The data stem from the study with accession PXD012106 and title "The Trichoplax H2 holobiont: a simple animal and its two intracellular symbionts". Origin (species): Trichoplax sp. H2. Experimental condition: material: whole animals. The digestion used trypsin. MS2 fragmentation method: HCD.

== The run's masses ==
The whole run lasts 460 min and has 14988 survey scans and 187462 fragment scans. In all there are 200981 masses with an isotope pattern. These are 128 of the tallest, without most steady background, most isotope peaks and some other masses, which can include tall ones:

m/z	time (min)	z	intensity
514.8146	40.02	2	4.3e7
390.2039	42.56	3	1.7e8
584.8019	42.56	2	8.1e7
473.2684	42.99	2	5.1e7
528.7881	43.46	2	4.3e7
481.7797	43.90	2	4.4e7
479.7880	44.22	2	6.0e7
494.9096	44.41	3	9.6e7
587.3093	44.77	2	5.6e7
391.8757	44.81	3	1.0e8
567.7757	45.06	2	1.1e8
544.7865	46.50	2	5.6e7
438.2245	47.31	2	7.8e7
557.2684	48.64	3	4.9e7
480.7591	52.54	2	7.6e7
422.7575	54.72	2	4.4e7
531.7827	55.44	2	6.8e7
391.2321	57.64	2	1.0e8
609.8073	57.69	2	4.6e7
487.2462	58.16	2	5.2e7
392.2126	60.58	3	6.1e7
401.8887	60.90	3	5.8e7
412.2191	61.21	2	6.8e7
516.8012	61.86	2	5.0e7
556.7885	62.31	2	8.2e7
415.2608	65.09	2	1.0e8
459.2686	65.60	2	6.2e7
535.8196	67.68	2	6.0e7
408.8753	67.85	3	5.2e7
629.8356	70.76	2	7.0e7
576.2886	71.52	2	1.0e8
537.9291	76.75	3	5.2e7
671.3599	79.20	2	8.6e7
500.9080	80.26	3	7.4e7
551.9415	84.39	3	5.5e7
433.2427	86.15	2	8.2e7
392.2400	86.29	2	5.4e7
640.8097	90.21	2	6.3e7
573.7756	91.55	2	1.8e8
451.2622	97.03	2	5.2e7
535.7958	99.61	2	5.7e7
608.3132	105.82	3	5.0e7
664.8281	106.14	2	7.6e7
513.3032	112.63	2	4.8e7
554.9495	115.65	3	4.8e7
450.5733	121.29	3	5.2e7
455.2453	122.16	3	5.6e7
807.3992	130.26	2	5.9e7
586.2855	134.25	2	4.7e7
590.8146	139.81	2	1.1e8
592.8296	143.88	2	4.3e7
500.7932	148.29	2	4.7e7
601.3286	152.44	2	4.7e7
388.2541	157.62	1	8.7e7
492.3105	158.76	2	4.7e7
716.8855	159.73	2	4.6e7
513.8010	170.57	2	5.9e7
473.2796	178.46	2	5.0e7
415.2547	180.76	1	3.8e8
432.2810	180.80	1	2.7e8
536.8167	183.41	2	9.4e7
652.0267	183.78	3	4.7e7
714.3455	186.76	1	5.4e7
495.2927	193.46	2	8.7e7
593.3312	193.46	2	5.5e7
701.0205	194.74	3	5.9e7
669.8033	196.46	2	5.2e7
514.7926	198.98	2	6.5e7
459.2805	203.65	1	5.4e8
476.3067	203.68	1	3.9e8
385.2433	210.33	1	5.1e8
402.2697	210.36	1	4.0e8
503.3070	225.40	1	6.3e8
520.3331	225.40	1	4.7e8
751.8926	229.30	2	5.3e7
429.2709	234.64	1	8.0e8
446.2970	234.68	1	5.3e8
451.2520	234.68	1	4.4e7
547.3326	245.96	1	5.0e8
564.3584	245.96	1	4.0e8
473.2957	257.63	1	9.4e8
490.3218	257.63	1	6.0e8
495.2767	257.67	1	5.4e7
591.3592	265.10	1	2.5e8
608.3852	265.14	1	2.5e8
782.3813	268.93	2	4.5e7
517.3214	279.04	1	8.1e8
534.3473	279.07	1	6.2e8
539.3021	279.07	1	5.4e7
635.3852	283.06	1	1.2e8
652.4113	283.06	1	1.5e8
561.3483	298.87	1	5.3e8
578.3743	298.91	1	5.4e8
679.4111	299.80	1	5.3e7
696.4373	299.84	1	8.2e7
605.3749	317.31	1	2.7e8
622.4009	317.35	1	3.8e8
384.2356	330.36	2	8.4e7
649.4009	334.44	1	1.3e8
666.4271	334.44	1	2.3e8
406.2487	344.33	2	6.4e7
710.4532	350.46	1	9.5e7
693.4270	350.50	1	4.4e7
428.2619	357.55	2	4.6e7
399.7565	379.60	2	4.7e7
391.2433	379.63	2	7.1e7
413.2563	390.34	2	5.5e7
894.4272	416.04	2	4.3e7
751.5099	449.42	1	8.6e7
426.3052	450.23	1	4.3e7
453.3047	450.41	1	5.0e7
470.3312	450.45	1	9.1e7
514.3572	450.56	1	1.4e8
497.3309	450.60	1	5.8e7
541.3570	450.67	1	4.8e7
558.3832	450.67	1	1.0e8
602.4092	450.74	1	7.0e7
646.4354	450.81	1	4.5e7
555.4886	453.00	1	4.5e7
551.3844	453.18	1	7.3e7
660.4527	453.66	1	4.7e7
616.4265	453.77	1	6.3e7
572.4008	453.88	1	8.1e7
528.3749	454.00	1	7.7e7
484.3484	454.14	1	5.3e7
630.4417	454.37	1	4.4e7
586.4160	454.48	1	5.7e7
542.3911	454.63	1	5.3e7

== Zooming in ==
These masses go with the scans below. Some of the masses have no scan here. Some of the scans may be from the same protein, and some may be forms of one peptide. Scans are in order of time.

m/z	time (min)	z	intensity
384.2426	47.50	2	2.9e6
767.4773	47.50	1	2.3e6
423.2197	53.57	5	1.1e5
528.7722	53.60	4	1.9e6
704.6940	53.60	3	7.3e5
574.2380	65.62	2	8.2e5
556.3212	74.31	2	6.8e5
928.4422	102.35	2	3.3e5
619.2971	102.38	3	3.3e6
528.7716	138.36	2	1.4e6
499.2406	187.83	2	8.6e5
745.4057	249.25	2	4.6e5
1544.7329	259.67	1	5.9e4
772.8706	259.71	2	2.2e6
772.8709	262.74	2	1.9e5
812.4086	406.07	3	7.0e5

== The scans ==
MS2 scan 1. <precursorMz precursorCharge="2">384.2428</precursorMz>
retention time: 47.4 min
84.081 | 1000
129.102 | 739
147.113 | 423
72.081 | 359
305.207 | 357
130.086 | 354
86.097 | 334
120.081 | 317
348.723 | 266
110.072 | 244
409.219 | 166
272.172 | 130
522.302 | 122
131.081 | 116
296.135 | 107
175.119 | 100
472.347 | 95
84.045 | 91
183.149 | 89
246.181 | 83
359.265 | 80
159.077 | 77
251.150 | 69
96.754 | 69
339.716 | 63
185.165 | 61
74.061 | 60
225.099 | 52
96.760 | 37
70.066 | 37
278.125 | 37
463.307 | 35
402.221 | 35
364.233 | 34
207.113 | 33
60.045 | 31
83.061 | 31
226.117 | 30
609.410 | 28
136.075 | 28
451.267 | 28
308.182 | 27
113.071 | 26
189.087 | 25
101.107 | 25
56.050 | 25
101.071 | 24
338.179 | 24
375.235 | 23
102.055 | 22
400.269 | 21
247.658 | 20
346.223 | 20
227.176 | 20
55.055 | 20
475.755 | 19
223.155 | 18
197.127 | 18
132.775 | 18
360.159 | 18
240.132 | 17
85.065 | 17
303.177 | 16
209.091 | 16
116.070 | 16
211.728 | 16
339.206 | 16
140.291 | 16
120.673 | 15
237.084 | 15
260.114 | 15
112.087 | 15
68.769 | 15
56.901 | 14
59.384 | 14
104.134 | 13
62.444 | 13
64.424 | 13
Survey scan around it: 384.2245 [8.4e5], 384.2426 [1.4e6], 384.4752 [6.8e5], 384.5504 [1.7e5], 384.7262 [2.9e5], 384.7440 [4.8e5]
Likeliest peptide: ASHLLVK
Certainty: near certain
Close rivals: nothing close
Annotated peaks: 60.045: Imm-S; 72.081: Imm-V; 84.081: Imm-K-NH3; 86.097: Imm-L/I; 101.107: Imm-K; 110.072: Imm-H; 129.102: y1-H2O; 130.086: y1-NH3; 131.081: a2; 147.113: y1; 159.077: b2; 223.155: int HL-CO; 225.099: int SH; 227.176: int LL; 246.181: y2; 251.150: int HL; 278.125: b3-H2O; 296.135: b3; 305.207: y5²⁺; 338.179: int SHL; 339.716: y6-H2O²⁺; 348.723: y6²⁺; 359.265: y3; 364.233: int HLL; 375.235: precursor-H2O²⁺; 409.219: b4; 451.267: int SHLL; 472.347: y4; 522.302: b5; 609.410: y5

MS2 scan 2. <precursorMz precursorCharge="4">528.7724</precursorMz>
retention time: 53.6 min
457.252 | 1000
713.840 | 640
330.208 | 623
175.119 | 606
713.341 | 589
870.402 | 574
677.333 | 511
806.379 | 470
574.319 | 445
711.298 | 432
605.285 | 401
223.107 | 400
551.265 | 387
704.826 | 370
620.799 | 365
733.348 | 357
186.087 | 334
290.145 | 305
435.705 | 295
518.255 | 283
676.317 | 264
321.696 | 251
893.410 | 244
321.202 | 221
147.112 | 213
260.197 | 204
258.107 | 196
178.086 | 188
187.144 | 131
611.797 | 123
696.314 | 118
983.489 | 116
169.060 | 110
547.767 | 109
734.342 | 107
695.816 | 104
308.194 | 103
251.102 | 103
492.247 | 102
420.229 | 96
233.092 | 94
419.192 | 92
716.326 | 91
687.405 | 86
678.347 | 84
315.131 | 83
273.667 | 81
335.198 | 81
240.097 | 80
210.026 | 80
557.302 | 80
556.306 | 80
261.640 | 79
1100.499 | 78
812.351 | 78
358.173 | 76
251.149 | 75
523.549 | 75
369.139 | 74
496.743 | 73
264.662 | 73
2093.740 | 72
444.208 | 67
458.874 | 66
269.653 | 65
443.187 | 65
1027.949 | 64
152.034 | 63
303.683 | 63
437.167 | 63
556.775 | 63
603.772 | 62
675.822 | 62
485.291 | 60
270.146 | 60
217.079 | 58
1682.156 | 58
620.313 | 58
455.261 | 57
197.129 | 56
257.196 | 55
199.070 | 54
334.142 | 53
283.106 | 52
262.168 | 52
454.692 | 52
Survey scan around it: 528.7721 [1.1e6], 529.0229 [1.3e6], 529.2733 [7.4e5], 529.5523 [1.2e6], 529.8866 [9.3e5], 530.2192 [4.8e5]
Likeliest peptide: KKDTTIGQEQLHQSVEDR
Certainty: near certain
Close rivals: nothing close
Annotated peaks: 175.119: y1; 257.196: b2; 290.145: y2; 315.131: int GQE; 335.198: b6-H2O²⁺; 358.173: y6-H2O²⁺; 419.192: y3; 435.705: y7²⁺; 443.187: int GQEQ; 444.208: int QSVE; 455.261: b4-H2O; 492.247: y8²⁺; 518.255: y4; 547.767: y9-NH3²⁺; 556.306: b5-H2O; 556.775: b10-NH3²⁺; 574.319: b5; 605.285: y5; 611.797: y10-H2O²⁺; 620.799: y10²⁺; 675.822: y11-H2O²⁺; 676.317: y11-NH3²⁺; 687.405: b6; 704.826: y12-NH3²⁺; 713.341: y12²⁺; 713.840: y12²⁺ M+1; 716.326: y6-NH3; 733.348: y6; 870.402: y7; 983.489: y8
Likely interfering peptide: YSEGYPGQR, 2+, precursor 528.74. Ions: 251.102: b2; 437.167: b4; 457.252: y4; 620.313: y5; 677.333: y6; 806.379: y7; 893.410: y8

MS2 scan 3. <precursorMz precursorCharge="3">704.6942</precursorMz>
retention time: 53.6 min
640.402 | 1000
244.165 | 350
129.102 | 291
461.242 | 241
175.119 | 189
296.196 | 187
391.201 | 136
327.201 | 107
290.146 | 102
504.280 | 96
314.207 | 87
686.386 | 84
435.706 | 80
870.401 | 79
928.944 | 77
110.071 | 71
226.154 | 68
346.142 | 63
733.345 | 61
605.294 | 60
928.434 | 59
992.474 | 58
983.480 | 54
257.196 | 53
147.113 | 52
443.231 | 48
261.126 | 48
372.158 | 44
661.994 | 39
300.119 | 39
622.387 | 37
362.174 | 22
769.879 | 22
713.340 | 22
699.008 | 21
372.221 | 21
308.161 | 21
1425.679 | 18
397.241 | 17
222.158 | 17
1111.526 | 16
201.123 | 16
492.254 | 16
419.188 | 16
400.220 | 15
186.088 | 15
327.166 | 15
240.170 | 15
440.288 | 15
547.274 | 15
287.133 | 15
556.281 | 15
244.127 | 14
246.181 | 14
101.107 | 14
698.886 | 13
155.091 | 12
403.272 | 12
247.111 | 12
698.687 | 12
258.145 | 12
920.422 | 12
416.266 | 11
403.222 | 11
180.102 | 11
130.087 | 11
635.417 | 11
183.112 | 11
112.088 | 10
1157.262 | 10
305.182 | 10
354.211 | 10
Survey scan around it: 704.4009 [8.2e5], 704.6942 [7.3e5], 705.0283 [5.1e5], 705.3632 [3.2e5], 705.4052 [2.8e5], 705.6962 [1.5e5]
The same neutral mass as scan 2, in a different charge state and at about the same time. The peaks in common include that scan's y3, y5, y6, y7, y7²⁺, y8, y8²⁺ and y12²⁺.
Likeliest peptide: KKDTTIGQEQLHQSVEDR
Certainty: near certain
Close rivals: nothing close
Annotated peaks: 101.107: a1; 110.071: Imm-H; 112.088: Imm-R-NH3; 129.102: b2²⁺; 175.119: y1; 240.170: b2-NH3; 257.196: b2; 290.146: y2; 354.211: b3-H2O; 372.221: b3; 400.220: int TIGQ; 419.188: y3; 435.706: y7²⁺; 492.254: y8²⁺; 547.274: y9-H2O²⁺; 556.281: y9²⁺; 605.294: y5; 661.994: y17³⁺; 698.687: precursor-H2O³⁺; 699.008: precursor-NH3³⁺; 713.340: y12²⁺; 733.345: y6; 769.879: y13²⁺; 870.401: y7; 928.434: y16²⁺; 928.944: y16²⁺ M+1; 983.480: y8; 992.474: y17²⁺; 1425.679: y12

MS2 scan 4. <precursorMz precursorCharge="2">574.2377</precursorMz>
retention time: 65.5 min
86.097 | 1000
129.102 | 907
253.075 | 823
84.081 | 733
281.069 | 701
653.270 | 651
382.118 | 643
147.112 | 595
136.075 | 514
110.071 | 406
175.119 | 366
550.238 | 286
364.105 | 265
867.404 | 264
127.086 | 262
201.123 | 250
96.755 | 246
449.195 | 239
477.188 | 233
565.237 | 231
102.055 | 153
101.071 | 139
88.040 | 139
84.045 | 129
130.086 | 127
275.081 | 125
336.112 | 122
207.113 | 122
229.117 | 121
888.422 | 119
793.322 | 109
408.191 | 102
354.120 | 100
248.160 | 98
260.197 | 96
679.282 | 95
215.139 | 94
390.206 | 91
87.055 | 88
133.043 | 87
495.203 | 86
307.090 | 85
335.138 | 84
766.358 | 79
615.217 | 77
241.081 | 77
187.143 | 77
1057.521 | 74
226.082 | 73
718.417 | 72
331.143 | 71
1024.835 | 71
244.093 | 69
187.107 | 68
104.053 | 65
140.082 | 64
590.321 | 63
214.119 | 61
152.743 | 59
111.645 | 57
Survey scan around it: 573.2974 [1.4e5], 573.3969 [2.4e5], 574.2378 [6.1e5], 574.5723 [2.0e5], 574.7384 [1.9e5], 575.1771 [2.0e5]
Likeliest peptide: C(pyrocam)HTIMNC(cam)TK
Certainty: likely
Close rivals: nothing close
Annotated peaks: 84.081: Imm-K-NH3; 86.097: Imm-L/I; 87.055: Imm-N; 104.053: Imm-M; 110.071: Imm-H; 129.102: y1-H2O; 130.086: y1-NH3; 133.043: Imm-C(cam); 147.112: y1; 187.143: int TI-CO; 215.139: int TI; 248.160: y2; 253.075: a2; 275.081: int NC(cam); 281.069: b2; 354.120: a3; 364.105: b3-H2O; 382.118: b3; 408.191: y3; 477.188: b4-H2O; 495.203: b4; 565.237: precursor-H2O²⁺; 653.270: y5; 766.358: y6; 867.404: y7

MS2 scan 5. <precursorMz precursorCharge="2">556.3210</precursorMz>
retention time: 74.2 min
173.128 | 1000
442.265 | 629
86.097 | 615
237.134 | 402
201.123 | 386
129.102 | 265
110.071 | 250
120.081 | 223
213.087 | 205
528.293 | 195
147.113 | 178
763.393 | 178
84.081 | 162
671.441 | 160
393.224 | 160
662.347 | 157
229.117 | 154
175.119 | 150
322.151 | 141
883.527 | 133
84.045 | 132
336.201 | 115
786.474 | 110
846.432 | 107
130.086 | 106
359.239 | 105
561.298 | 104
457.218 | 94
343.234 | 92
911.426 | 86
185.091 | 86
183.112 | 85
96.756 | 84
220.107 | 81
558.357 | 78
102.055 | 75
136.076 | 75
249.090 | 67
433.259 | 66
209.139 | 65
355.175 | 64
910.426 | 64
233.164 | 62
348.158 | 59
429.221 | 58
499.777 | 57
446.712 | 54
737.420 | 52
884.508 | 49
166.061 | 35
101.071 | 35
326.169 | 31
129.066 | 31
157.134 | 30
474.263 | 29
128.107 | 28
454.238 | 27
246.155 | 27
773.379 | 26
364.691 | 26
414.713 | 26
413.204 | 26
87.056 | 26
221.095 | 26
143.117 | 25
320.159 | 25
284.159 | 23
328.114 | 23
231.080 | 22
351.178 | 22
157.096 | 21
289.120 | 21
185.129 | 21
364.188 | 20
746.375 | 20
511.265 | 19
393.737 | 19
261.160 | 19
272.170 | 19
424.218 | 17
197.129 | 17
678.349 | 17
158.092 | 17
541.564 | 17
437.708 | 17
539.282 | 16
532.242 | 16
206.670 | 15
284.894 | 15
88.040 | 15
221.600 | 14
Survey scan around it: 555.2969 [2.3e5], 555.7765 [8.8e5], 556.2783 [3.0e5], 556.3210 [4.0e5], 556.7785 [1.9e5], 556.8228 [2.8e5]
Likeliest peptide: IDPDLSKPVK
Certainty: near certain
Close rivals: nothing close
Annotated peaks: 84.081: Imm-K-NH3; 86.097: Imm-L/I; 88.040: Imm-D; 129.102: y1-H2O; 130.086: y1-NH3; 147.113: y1; 201.123: a2; 229.117: b2; 326.169: b3; 328.114: int DPD; 343.234: y3; 393.737: y7²⁺; 413.204: int PDLS; 433.259: y8-H2O²⁺; 442.265: y8²⁺; 474.263: b9-H2O²⁺; 499.777: y9²⁺; 558.357: y5; 671.441: y6; 786.474: y7; 883.527: y8
Likely interfering peptide: SIM(ox)TTSDIAR, 2+, precursor 555.78. Ions: 175.119: y1; 246.155: y2; 348.158: b3; 359.239: y3; 561.298: y5; 662.347: y6; 763.393: y7; 910.426: y8

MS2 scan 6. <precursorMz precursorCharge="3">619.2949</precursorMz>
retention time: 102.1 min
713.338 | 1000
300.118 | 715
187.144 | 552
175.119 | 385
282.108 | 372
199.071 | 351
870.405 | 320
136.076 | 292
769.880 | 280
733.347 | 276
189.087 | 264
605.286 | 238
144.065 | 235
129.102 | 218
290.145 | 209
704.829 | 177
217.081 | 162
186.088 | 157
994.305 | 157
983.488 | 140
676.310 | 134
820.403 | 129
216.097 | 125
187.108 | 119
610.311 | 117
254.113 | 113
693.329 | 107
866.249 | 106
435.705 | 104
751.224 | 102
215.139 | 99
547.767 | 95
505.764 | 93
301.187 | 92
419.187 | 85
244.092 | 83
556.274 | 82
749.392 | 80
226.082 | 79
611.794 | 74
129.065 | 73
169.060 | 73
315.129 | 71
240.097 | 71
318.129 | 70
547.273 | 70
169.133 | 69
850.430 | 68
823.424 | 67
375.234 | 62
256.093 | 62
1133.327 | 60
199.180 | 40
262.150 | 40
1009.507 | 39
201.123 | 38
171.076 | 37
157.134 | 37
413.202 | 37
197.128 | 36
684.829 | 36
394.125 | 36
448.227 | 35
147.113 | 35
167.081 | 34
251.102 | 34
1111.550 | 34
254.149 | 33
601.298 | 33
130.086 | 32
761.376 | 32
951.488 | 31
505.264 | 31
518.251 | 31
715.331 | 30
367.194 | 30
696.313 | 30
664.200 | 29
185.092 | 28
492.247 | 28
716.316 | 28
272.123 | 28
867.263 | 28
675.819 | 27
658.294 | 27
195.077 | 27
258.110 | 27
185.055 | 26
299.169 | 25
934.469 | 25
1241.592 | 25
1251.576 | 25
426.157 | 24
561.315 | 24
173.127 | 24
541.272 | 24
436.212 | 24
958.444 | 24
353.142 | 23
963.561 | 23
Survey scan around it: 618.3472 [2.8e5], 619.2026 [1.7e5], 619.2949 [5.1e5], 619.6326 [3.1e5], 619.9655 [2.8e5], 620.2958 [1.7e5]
Compared with scan 2, the neutral mass is about 256.20 Da lighter. Recurring here: that scan's y4, y5, y6, y7, y7²⁺, y8, y8²⁺ and y12²⁺. Shifted by that mass: scan 2's b5 to 318.129 (b3 here).
Likeliest peptide: DTTIGQEQLHQSVEDR
Certainty: near certain
Close rivals: nothing close
Annotated peaks: 175.119: y1; 186.088: int GQ; 187.108: int SV; 187.144: int TI-CO; 189.087: a2; 197.128: int TI-H2O; 199.071: b2-H2O; 215.139: int TI; 216.097: int QS; 217.081: b2; 240.097: int QE-H2O; 258.110: int QE; 290.145: y2; 299.169: int IGQ; 300.118: b3-H2O; 315.129: int GQE; 318.129: b3; 413.202: b4-H2O; 419.187: y3; 435.705: y7²⁺; 492.247: y8²⁺; 518.251: y4; 547.273: y9-H2O²⁺; 547.767: y9-NH3²⁺; 556.274: y9²⁺; 605.286: y5; 611.794: y10-H2O²⁺; 675.819: y11-H2O²⁺; 676.310: y11-NH3²⁺; 684.829: y11²⁺; 704.829: y12-NH3²⁺; 713.338: y12²⁺; 715.331: y6-H2O; 716.316: y6-NH3; 733.347: y6; 769.880: y13²⁺; 820.403: y14²⁺; 870.405: y7; 983.488: y8; 1111.550: y9

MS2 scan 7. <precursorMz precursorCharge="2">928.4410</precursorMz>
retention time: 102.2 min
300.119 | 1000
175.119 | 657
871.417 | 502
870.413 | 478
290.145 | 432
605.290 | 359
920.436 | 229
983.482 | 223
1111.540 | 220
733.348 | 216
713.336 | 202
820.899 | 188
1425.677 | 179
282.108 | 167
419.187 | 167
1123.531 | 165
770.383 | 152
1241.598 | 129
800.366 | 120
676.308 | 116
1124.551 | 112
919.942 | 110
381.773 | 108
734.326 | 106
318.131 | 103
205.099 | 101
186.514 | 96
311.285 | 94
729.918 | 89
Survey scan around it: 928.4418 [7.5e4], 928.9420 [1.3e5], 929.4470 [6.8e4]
The same neutral mass as scan 6, at another charge and at about the same time. Recurring here: that scan's y2, y3, y5, y6, y7, y8, y9 and y12²⁺.
Likeliest peptide: DTTIGQEQLHQSVEDR
Certainty: near certain
Close rivals: nothing close
Annotated peaks: 175.119: y1; 290.145: y2; 300.119: b3-H2O; 318.131: b3; 419.187: y3; 605.290: y5; 676.308: y11-NH3²⁺; 713.336: y12²⁺; 733.348: y6; 870.413: y7; 871.417: y7 M+1; 919.942: precursor-NH3²⁺; 920.436: precursor-NH3²⁺ M+1; 983.482: y8; 1111.540: y9; 1123.531: b10; 1425.677: y12

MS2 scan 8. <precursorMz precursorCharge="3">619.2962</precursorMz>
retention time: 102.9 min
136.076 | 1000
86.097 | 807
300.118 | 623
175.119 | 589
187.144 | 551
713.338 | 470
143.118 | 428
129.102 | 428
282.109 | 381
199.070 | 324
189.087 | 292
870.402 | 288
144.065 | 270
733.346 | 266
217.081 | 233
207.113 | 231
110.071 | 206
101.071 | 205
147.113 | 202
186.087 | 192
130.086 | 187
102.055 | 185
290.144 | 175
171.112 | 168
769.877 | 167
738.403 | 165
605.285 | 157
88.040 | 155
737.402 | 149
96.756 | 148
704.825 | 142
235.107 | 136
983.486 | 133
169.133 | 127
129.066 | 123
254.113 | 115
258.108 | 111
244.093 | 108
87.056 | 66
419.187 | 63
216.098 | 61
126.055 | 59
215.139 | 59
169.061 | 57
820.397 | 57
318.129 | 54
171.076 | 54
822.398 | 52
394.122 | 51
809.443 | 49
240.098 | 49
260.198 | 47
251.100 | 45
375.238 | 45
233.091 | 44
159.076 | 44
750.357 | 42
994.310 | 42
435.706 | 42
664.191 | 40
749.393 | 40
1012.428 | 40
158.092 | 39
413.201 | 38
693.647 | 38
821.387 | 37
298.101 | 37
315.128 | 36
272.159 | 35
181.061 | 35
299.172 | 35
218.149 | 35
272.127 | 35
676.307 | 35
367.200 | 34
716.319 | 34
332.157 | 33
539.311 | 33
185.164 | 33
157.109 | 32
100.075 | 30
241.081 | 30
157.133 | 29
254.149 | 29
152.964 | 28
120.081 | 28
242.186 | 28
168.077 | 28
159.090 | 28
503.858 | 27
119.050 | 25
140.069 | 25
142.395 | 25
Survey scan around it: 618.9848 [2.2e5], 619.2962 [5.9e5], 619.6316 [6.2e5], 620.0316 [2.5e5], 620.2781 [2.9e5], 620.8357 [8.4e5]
The same neutral mass as scan 7, at another charge. Recurring here: scan 7's y1, y2, y3, y5, y6, y7, y8 and y12²⁺.
Likeliest peptide: DTTIGQEQLHQSVEDR
Certainty: near certain
Close rivals: nothing close
Annotated peaks: 86.097: Imm-L/I; 88.040: a1; 101.071: Imm-Q; 102.055: Imm-E; 110.071: Imm-H; 143.118: int IG-CO; 157.109: y1-H2O; 158.092: y1-NH3; 171.112: int IG; 175.119: y1; 186.087: int GQ; 187.144: int TI-CO; 189.087: a2; 199.070: b2-H2O; 215.139: int TI; 216.098: int QS; 217.081: b2; 240.098: int QE-H2O; 254.149: int TIG-H2O; 258.108: int QE; 272.159: int TIG; 290.144: y2; 299.172: int IGQ; 300.118: b3-H2O; 315.128: int GQE; 318.129: b3; 413.201: b4-H2O; 419.187: y3; 435.706: y7²⁺; 605.285: y5; 676.307: y11-NH3²⁺; 704.825: y12-NH3²⁺; 713.338: y12²⁺; 716.319: y6-NH3; 733.346: y6; 769.877: y13²⁺; 820.397: y14²⁺; 870.402: y7; 983.486: y8

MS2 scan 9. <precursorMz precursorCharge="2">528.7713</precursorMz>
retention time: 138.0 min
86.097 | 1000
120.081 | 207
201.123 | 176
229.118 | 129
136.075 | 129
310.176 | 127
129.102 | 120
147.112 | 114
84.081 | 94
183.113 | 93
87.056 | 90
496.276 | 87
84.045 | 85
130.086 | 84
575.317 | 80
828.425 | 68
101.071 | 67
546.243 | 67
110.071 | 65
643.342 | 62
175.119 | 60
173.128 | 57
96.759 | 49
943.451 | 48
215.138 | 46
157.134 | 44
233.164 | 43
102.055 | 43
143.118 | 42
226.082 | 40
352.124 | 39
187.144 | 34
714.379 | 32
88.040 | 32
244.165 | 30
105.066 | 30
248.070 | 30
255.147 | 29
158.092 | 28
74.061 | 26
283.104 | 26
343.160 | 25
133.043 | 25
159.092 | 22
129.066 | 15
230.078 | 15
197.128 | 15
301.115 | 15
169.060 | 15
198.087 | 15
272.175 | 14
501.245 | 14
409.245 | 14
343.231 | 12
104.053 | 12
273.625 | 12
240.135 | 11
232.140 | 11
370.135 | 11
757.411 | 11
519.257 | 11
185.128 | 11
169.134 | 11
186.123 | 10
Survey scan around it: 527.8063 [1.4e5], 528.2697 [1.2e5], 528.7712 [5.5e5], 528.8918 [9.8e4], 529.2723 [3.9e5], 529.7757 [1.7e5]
Likeliest peptide: LDNAFSVYK
Certainty: near certain
Close rivals: nothing close
Annotated peaks: 84.081: Imm-K-NH3; 86.097: Imm-L/I; 87.056: Imm-N; 88.040: Imm-D; 120.081: Imm-F; 129.102: y1-H2O; 130.086: y1-NH3; 136.075: Imm-Y; 147.112: y1; 201.123: a2; 229.118: b2; 230.078: int DN; 301.115: int DNA; 310.176: y2; 343.160: b3; 409.245: y3; 496.276: y4; 643.342: y5; 714.379: y6; 828.425: y7; 943.451: y8

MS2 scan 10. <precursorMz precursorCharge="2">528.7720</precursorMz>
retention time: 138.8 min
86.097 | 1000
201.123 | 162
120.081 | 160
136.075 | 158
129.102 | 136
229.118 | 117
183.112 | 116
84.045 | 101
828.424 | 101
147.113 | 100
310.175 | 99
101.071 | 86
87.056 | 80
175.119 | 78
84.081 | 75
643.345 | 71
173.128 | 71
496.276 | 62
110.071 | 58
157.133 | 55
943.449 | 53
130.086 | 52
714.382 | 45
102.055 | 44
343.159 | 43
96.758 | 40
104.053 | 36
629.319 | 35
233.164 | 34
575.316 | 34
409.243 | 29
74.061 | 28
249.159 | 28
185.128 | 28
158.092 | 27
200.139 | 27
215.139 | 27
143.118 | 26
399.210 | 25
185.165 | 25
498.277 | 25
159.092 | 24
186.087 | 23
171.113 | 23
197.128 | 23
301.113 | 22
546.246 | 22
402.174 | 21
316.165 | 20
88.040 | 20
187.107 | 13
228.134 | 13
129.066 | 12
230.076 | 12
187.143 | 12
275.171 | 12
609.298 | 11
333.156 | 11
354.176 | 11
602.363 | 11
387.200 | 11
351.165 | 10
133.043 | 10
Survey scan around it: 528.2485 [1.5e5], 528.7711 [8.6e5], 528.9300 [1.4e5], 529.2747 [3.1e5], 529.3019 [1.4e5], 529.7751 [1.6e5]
Same precursor as scan 9. The peaks in common include that scan's y1, y2, y3, y4, y5, y6, y7 and y8.
Likeliest peptide: LDNAFSVYK
Certainty: near certain
Close rivals: nothing close
Annotated peaks: 84.081: Imm-K-NH3; 86.097: Imm-L/I; 87.056: Imm-N; 88.040: Imm-D; 120.081: Imm-F; 129.102: y1-H2O; 130.086: y1-NH3; 136.075: Imm-Y; 147.113: y1; 158.092: int NA-CO; 186.087: int NA; 187.107: int SV; 201.123: a2; 229.118: b2; 230.076: int DN; 301.113: int DNA; 310.175: y2; 333.156: int NAF; 343.159: b3; 409.243: y3; 496.276: y4; 643.345: y5; 714.382: y6; 828.424: y7; 943.449: y8

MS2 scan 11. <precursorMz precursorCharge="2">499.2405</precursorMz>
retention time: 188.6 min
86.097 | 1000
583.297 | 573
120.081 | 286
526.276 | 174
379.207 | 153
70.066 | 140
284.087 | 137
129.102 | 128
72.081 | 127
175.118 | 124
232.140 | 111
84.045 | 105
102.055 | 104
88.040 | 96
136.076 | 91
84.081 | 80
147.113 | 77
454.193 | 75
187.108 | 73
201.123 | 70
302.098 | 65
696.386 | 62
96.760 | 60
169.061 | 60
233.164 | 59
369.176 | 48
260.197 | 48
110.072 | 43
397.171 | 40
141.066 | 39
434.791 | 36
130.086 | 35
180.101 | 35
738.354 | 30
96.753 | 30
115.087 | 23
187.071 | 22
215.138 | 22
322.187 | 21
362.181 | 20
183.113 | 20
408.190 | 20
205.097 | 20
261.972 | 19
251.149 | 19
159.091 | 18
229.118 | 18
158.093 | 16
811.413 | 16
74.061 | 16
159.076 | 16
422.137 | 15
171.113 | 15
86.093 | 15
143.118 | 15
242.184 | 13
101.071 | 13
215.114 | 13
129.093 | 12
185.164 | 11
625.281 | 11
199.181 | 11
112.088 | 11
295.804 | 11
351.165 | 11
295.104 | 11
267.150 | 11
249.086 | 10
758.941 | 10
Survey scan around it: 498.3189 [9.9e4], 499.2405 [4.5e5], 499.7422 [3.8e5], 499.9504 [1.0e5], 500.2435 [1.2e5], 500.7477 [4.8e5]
Likeliest peptide: EGDLGFFGR
Certainty: near certain
Close rivals: nothing close
Annotated peaks: 84.045: Imm-E-H2O; 86.097: Imm-L/I; 88.040: Imm-D; 102.055: a1; 112.088: Imm-R-NH3; 120.081: Imm-F; 143.118: int LG-CO; 158.093: y1-NH3; 159.076: a2; 169.061: b2-H2O; 171.113: int LG; 175.118: y1; 187.071: b2; 201.123: int DL-CO; 205.097: int GF; 215.114: y2-NH3; 229.118: int DL; 232.140: y2; 284.087: b3-H2O; 302.098: b3; 362.181: y3-NH3; 379.207: y3; 397.171: b4-H2O; 454.193: b5-H2O; 526.276: y4; 583.297: y5; 696.386: y6; 811.413: y7

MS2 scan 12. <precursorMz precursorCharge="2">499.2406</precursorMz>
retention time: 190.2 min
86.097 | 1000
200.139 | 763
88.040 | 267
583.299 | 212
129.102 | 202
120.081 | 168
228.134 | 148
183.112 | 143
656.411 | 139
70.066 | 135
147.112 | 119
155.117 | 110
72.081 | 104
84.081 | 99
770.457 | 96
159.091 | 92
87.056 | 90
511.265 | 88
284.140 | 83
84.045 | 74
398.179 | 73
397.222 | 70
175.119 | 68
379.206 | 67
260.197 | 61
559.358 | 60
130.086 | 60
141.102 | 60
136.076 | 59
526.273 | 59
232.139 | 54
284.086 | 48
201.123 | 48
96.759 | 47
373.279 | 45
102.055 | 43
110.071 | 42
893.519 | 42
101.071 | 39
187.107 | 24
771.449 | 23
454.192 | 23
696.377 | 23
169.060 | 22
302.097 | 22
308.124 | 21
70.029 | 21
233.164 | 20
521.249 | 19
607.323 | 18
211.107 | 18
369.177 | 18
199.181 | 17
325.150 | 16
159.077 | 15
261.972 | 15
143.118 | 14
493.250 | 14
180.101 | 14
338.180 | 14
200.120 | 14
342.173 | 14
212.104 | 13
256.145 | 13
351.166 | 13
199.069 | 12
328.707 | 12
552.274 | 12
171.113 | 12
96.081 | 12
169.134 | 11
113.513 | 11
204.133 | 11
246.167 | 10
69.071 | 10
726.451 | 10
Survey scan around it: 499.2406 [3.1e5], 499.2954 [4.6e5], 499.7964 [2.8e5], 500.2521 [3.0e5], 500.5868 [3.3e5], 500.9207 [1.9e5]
The same precursor as scan 11, but 2 min later. The peaks in common include scan 11's b3, y1, y2, y3, y4, y5 and y6.
Likeliest peptide: EGDLGFFGR
Certainty: near certain
Close rivals: nothing close
Annotated peaks: 84.045: Imm-E-H2O; 86.097: Imm-L/I; 88.040: Imm-D; 102.055: a1; 120.081: Imm-F; 159.077: a2; 169.060: b2-H2O; 175.119: y1; 232.139: y2; 284.086: b3-H2O; 302.097: b3; 379.206: y3; 454.192: b5-H2O; 526.273: y4; 583.299: y5; 696.377: y6
Likely interfering peptide: NINPWIIK, 2+, precursor 499.30. Ions: 147.112: y1; 228.134: b2; 260.197: y2; 342.173: b3; 373.279: y3; 559.358: y4; 656.411: y5; 770.457: y6

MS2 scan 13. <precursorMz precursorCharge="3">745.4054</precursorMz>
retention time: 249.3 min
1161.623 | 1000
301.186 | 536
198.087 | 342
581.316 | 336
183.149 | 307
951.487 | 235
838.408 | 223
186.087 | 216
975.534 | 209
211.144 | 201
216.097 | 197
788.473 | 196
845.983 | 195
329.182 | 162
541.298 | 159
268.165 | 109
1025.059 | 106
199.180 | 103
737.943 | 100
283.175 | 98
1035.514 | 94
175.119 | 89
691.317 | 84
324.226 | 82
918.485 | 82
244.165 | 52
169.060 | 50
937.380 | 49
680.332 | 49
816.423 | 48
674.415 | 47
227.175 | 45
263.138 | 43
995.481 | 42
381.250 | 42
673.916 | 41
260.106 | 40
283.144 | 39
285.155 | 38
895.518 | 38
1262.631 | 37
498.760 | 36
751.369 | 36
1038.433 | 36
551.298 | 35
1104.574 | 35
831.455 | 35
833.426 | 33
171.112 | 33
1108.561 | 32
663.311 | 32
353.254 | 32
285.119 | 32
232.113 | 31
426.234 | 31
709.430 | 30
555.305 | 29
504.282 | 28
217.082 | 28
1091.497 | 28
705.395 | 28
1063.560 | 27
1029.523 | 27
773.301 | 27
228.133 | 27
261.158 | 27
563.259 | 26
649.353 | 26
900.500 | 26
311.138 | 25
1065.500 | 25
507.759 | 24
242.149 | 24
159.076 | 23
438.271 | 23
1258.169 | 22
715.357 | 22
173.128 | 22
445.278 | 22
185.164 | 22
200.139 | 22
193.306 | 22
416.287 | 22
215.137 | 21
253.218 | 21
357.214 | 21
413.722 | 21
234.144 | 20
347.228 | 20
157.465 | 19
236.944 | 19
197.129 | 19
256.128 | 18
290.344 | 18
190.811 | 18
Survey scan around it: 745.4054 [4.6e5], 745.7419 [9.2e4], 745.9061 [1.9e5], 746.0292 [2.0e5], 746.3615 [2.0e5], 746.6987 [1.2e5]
Likeliest peptide: unassigned

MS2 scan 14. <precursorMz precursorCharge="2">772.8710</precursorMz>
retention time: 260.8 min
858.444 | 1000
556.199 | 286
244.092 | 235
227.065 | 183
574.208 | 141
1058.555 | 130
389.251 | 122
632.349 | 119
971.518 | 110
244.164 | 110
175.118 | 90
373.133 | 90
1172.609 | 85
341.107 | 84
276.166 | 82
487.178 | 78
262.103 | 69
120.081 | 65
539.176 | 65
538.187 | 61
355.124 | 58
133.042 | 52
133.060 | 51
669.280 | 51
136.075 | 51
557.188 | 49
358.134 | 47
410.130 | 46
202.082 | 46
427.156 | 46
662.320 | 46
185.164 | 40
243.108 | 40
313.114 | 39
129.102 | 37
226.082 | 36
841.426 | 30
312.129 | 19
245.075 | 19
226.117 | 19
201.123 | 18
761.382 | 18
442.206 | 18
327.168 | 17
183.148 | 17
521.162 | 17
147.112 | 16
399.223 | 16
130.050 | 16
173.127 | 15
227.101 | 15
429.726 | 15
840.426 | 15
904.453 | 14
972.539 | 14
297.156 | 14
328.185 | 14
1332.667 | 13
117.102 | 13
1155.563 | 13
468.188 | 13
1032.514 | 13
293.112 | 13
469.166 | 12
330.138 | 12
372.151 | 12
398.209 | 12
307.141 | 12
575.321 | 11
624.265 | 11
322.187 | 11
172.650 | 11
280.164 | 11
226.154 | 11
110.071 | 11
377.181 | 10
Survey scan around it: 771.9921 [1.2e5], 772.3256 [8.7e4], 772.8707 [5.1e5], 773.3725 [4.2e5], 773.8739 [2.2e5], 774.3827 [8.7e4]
Likeliest peptide: (ac)-SDQNSLPEGWITR
Certainty: near certain
Close rivals: nothing close
Annotated peaks: 130.050: b1; 173.127: int SL-CO; 175.118: y1; 201.123: int SL; 202.082: int NS; 227.065: b2-H2O; 227.101: int PE; 243.108: int QN; 244.092: int DQ; 245.075: b2; 276.166: y2; 312.129: int QNS-H2O; 330.138: int QNS; 355.124: b3-H2O; 358.134: int DQN; 373.133: b3; 389.251: y3; 429.726: y7²⁺; 469.166: b4-H2O; 487.178: b4; 556.199: b5-H2O; 557.188: b5-NH3; 574.208: b5; 575.321: y4; 632.349: y5; 669.280: b6-H2O; 761.382: y6; 840.426: y7-H2O; 841.426: y7-NH3; 858.444: y7; 971.518: y8; 1058.555: y9; 1155.563: y10-NH3; 1172.609: y10

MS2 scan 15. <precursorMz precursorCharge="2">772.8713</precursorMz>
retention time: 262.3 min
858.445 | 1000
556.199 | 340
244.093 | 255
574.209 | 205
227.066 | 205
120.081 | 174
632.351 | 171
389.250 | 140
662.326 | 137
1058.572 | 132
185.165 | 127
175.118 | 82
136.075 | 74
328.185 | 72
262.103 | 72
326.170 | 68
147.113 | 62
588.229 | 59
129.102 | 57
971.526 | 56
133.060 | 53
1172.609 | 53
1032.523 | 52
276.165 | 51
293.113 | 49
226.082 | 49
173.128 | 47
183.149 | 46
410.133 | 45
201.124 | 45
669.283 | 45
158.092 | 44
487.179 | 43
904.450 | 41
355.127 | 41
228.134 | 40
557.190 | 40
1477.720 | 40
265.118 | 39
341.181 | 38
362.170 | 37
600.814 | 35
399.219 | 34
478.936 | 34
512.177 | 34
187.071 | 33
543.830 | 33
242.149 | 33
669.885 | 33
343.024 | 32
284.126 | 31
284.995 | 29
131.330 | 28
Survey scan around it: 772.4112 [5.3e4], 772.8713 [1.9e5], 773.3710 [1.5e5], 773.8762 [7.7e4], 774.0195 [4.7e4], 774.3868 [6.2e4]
The same precursor as scan 14, but 2 min later. The peaks in common include that scan's y1, y2, y3, y5, y7, y8, y9 and y10.
Likeliest peptide: (ac)-SDQNSLPEGWITR
Certainty: near certain
Close rivals: nothing close
Annotated peaks: 158.092: y1-NH3; 173.128: int SL-CO; 175.118: y1; 187.071: int EG; 201.124: int SL; 227.066: b2-H2O; 244.093: int DQ; 276.165: y2; 284.126: int PEG; 355.127: b3-H2O; 389.250: y3; 487.179: b4; 556.199: b5-H2O; 557.190: b5-NH3; 574.209: b5; 632.351: y5; 669.283: b6-H2O; 858.445: y7; 971.526: y8; 1058.572: y9; 1172.609: y10

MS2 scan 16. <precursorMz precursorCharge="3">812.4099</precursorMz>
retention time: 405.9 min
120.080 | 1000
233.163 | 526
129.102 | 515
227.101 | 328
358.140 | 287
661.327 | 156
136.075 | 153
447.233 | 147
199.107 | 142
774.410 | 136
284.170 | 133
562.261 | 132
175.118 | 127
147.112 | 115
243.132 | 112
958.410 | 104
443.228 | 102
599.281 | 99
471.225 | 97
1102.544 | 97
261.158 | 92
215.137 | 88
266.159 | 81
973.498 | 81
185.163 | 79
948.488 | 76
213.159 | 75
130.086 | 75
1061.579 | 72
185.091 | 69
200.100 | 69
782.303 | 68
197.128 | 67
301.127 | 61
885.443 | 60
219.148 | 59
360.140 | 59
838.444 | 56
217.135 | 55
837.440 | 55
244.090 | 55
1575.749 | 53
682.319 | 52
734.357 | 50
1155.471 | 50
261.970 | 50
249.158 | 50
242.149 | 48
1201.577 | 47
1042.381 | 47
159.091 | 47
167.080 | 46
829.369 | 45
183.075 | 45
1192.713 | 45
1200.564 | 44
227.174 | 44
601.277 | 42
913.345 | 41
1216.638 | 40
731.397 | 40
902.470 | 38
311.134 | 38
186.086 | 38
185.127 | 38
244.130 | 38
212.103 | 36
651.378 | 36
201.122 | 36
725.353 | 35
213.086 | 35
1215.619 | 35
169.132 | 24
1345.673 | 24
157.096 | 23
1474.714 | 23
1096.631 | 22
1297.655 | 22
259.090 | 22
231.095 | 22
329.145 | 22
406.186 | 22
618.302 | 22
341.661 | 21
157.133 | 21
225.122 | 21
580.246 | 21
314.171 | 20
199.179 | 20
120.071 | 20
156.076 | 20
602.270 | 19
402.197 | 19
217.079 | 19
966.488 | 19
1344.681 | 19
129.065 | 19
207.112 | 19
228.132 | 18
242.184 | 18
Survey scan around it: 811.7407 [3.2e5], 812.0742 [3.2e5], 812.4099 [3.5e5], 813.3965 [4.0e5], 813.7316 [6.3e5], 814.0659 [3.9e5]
Likeliest peptide: KIVGGEITLGQLALEMSDC(cam)SSAR
Certainty: very likely
Close rivals: nothing close
Annotated peaks: 175.118: y1; 219.148: b5-H2O²⁺; 242.184: b2; 580.246: y5; 782.303: y7; 913.345: y8; 1042.381: y9; 1096.631: b11; 1155.471: y10
Likely interfering peptide: FLPEMIQTEEIEAQIVDYHK, 3+, precursor 811.74. Ions: 147.112: y1; 261.158: b2; 284.170: y2; 447.233: y3; 562.261: y4; 661.327: y5; 774.410: y6; 902.470: y7; 973.498: y8; 1102.544: y9

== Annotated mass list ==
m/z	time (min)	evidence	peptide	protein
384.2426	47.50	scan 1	ASHLLVK	Peptidyl-prolyl cis-trans isomerase (B3RP35)
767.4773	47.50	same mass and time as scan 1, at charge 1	ASHLLVK	Peptidyl-prolyl cis-trans isomerase (B3RP35)
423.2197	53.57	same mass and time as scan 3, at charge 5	KKDTTIGQEQLHQSVEDR	Succinate dehydrogenase [ubiquinone] iron-sulfur subunit, mitochondrial (B3RZ71)
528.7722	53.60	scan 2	KKDTTIGQEQLHQSVEDR	Succinate dehydrogenase [ubiquinone] iron-sulfur subunit, mitochondrial (B3RZ71)
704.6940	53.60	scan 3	KKDTTIGQEQLHQSVEDR	Succinate dehydrogenase [ubiquinone] iron-sulfur subunit, mitochondrial (B3RZ71)
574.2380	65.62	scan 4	C(pyrocam)HTIMNC(cam)TK (uncertain)	Succinate dehydrogenase [ubiquinone] iron-sulfur subunit, mitochondrial (B3RZ71), if the peptide is right
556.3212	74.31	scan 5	IDPDLSKPVK	Succinate dehydrogenase [ubiquinone] iron-sulfur subunit, mitochondrial (B3RZ71)
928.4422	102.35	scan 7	DTTIGQEQLHQSVEDR	Succinate dehydrogenase [ubiquinone] iron-sulfur subunit, mitochondrial (B3RZ71)
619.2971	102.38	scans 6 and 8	DTTIGQEQLHQSVEDR	Succinate dehydrogenase [ubiquinone] iron-sulfur subunit, mitochondrial (B3RZ71)
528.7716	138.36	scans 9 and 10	LDNAFSVYK	Succinate dehydrogenase [ubiquinone] iron-sulfur subunit, mitochondrial (B3RZ71)
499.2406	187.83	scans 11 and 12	EGDLGFFGR	Peptidyl-prolyl cis-trans isomerase (B3RP35)
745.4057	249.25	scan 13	no label	-
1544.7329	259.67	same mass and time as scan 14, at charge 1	(ac)-SDQNSLPEGWITR	Peptidyl-prolyl cis-trans isomerase (B3RP35)
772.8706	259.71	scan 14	(ac)-SDQNSLPEGWITR	Peptidyl-prolyl cis-trans isomerase (B3RP35)
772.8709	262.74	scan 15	(ac)-SDQNSLPEGWITR	Peptidyl-prolyl cis-trans isomerase (B3RP35)
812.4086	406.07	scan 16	KIVGGEITLGQLALEMSDC(cam)SSAR	Peptidyl-prolyl cis-trans isomerase (B3RP35)

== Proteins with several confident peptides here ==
- Scans 1, 11, 12, 14, 15 and 16: 4 peptides of Peptidyl-prolyl cis-trans isomerase (TRIADDRAFT_21648, B3RP35, Trichoplax adhaerens). These scans cover residues 2-14, 47-53, 85-107 and 109-117 of its 153 residues.
- Scans 2, 3, 5, 6, 7, 8, 9 and 10: 4 peptides of Succinate dehydrogenase [ubiquinone] iron-sulfur subunit, mitochondrial (TRIADDRAFT_63313, B3RZ71, Trichoplax adhaerens). These scans cover residues 115-124, 158-175 and 232-240 of its 273 residues. Scan 4 may belong here too.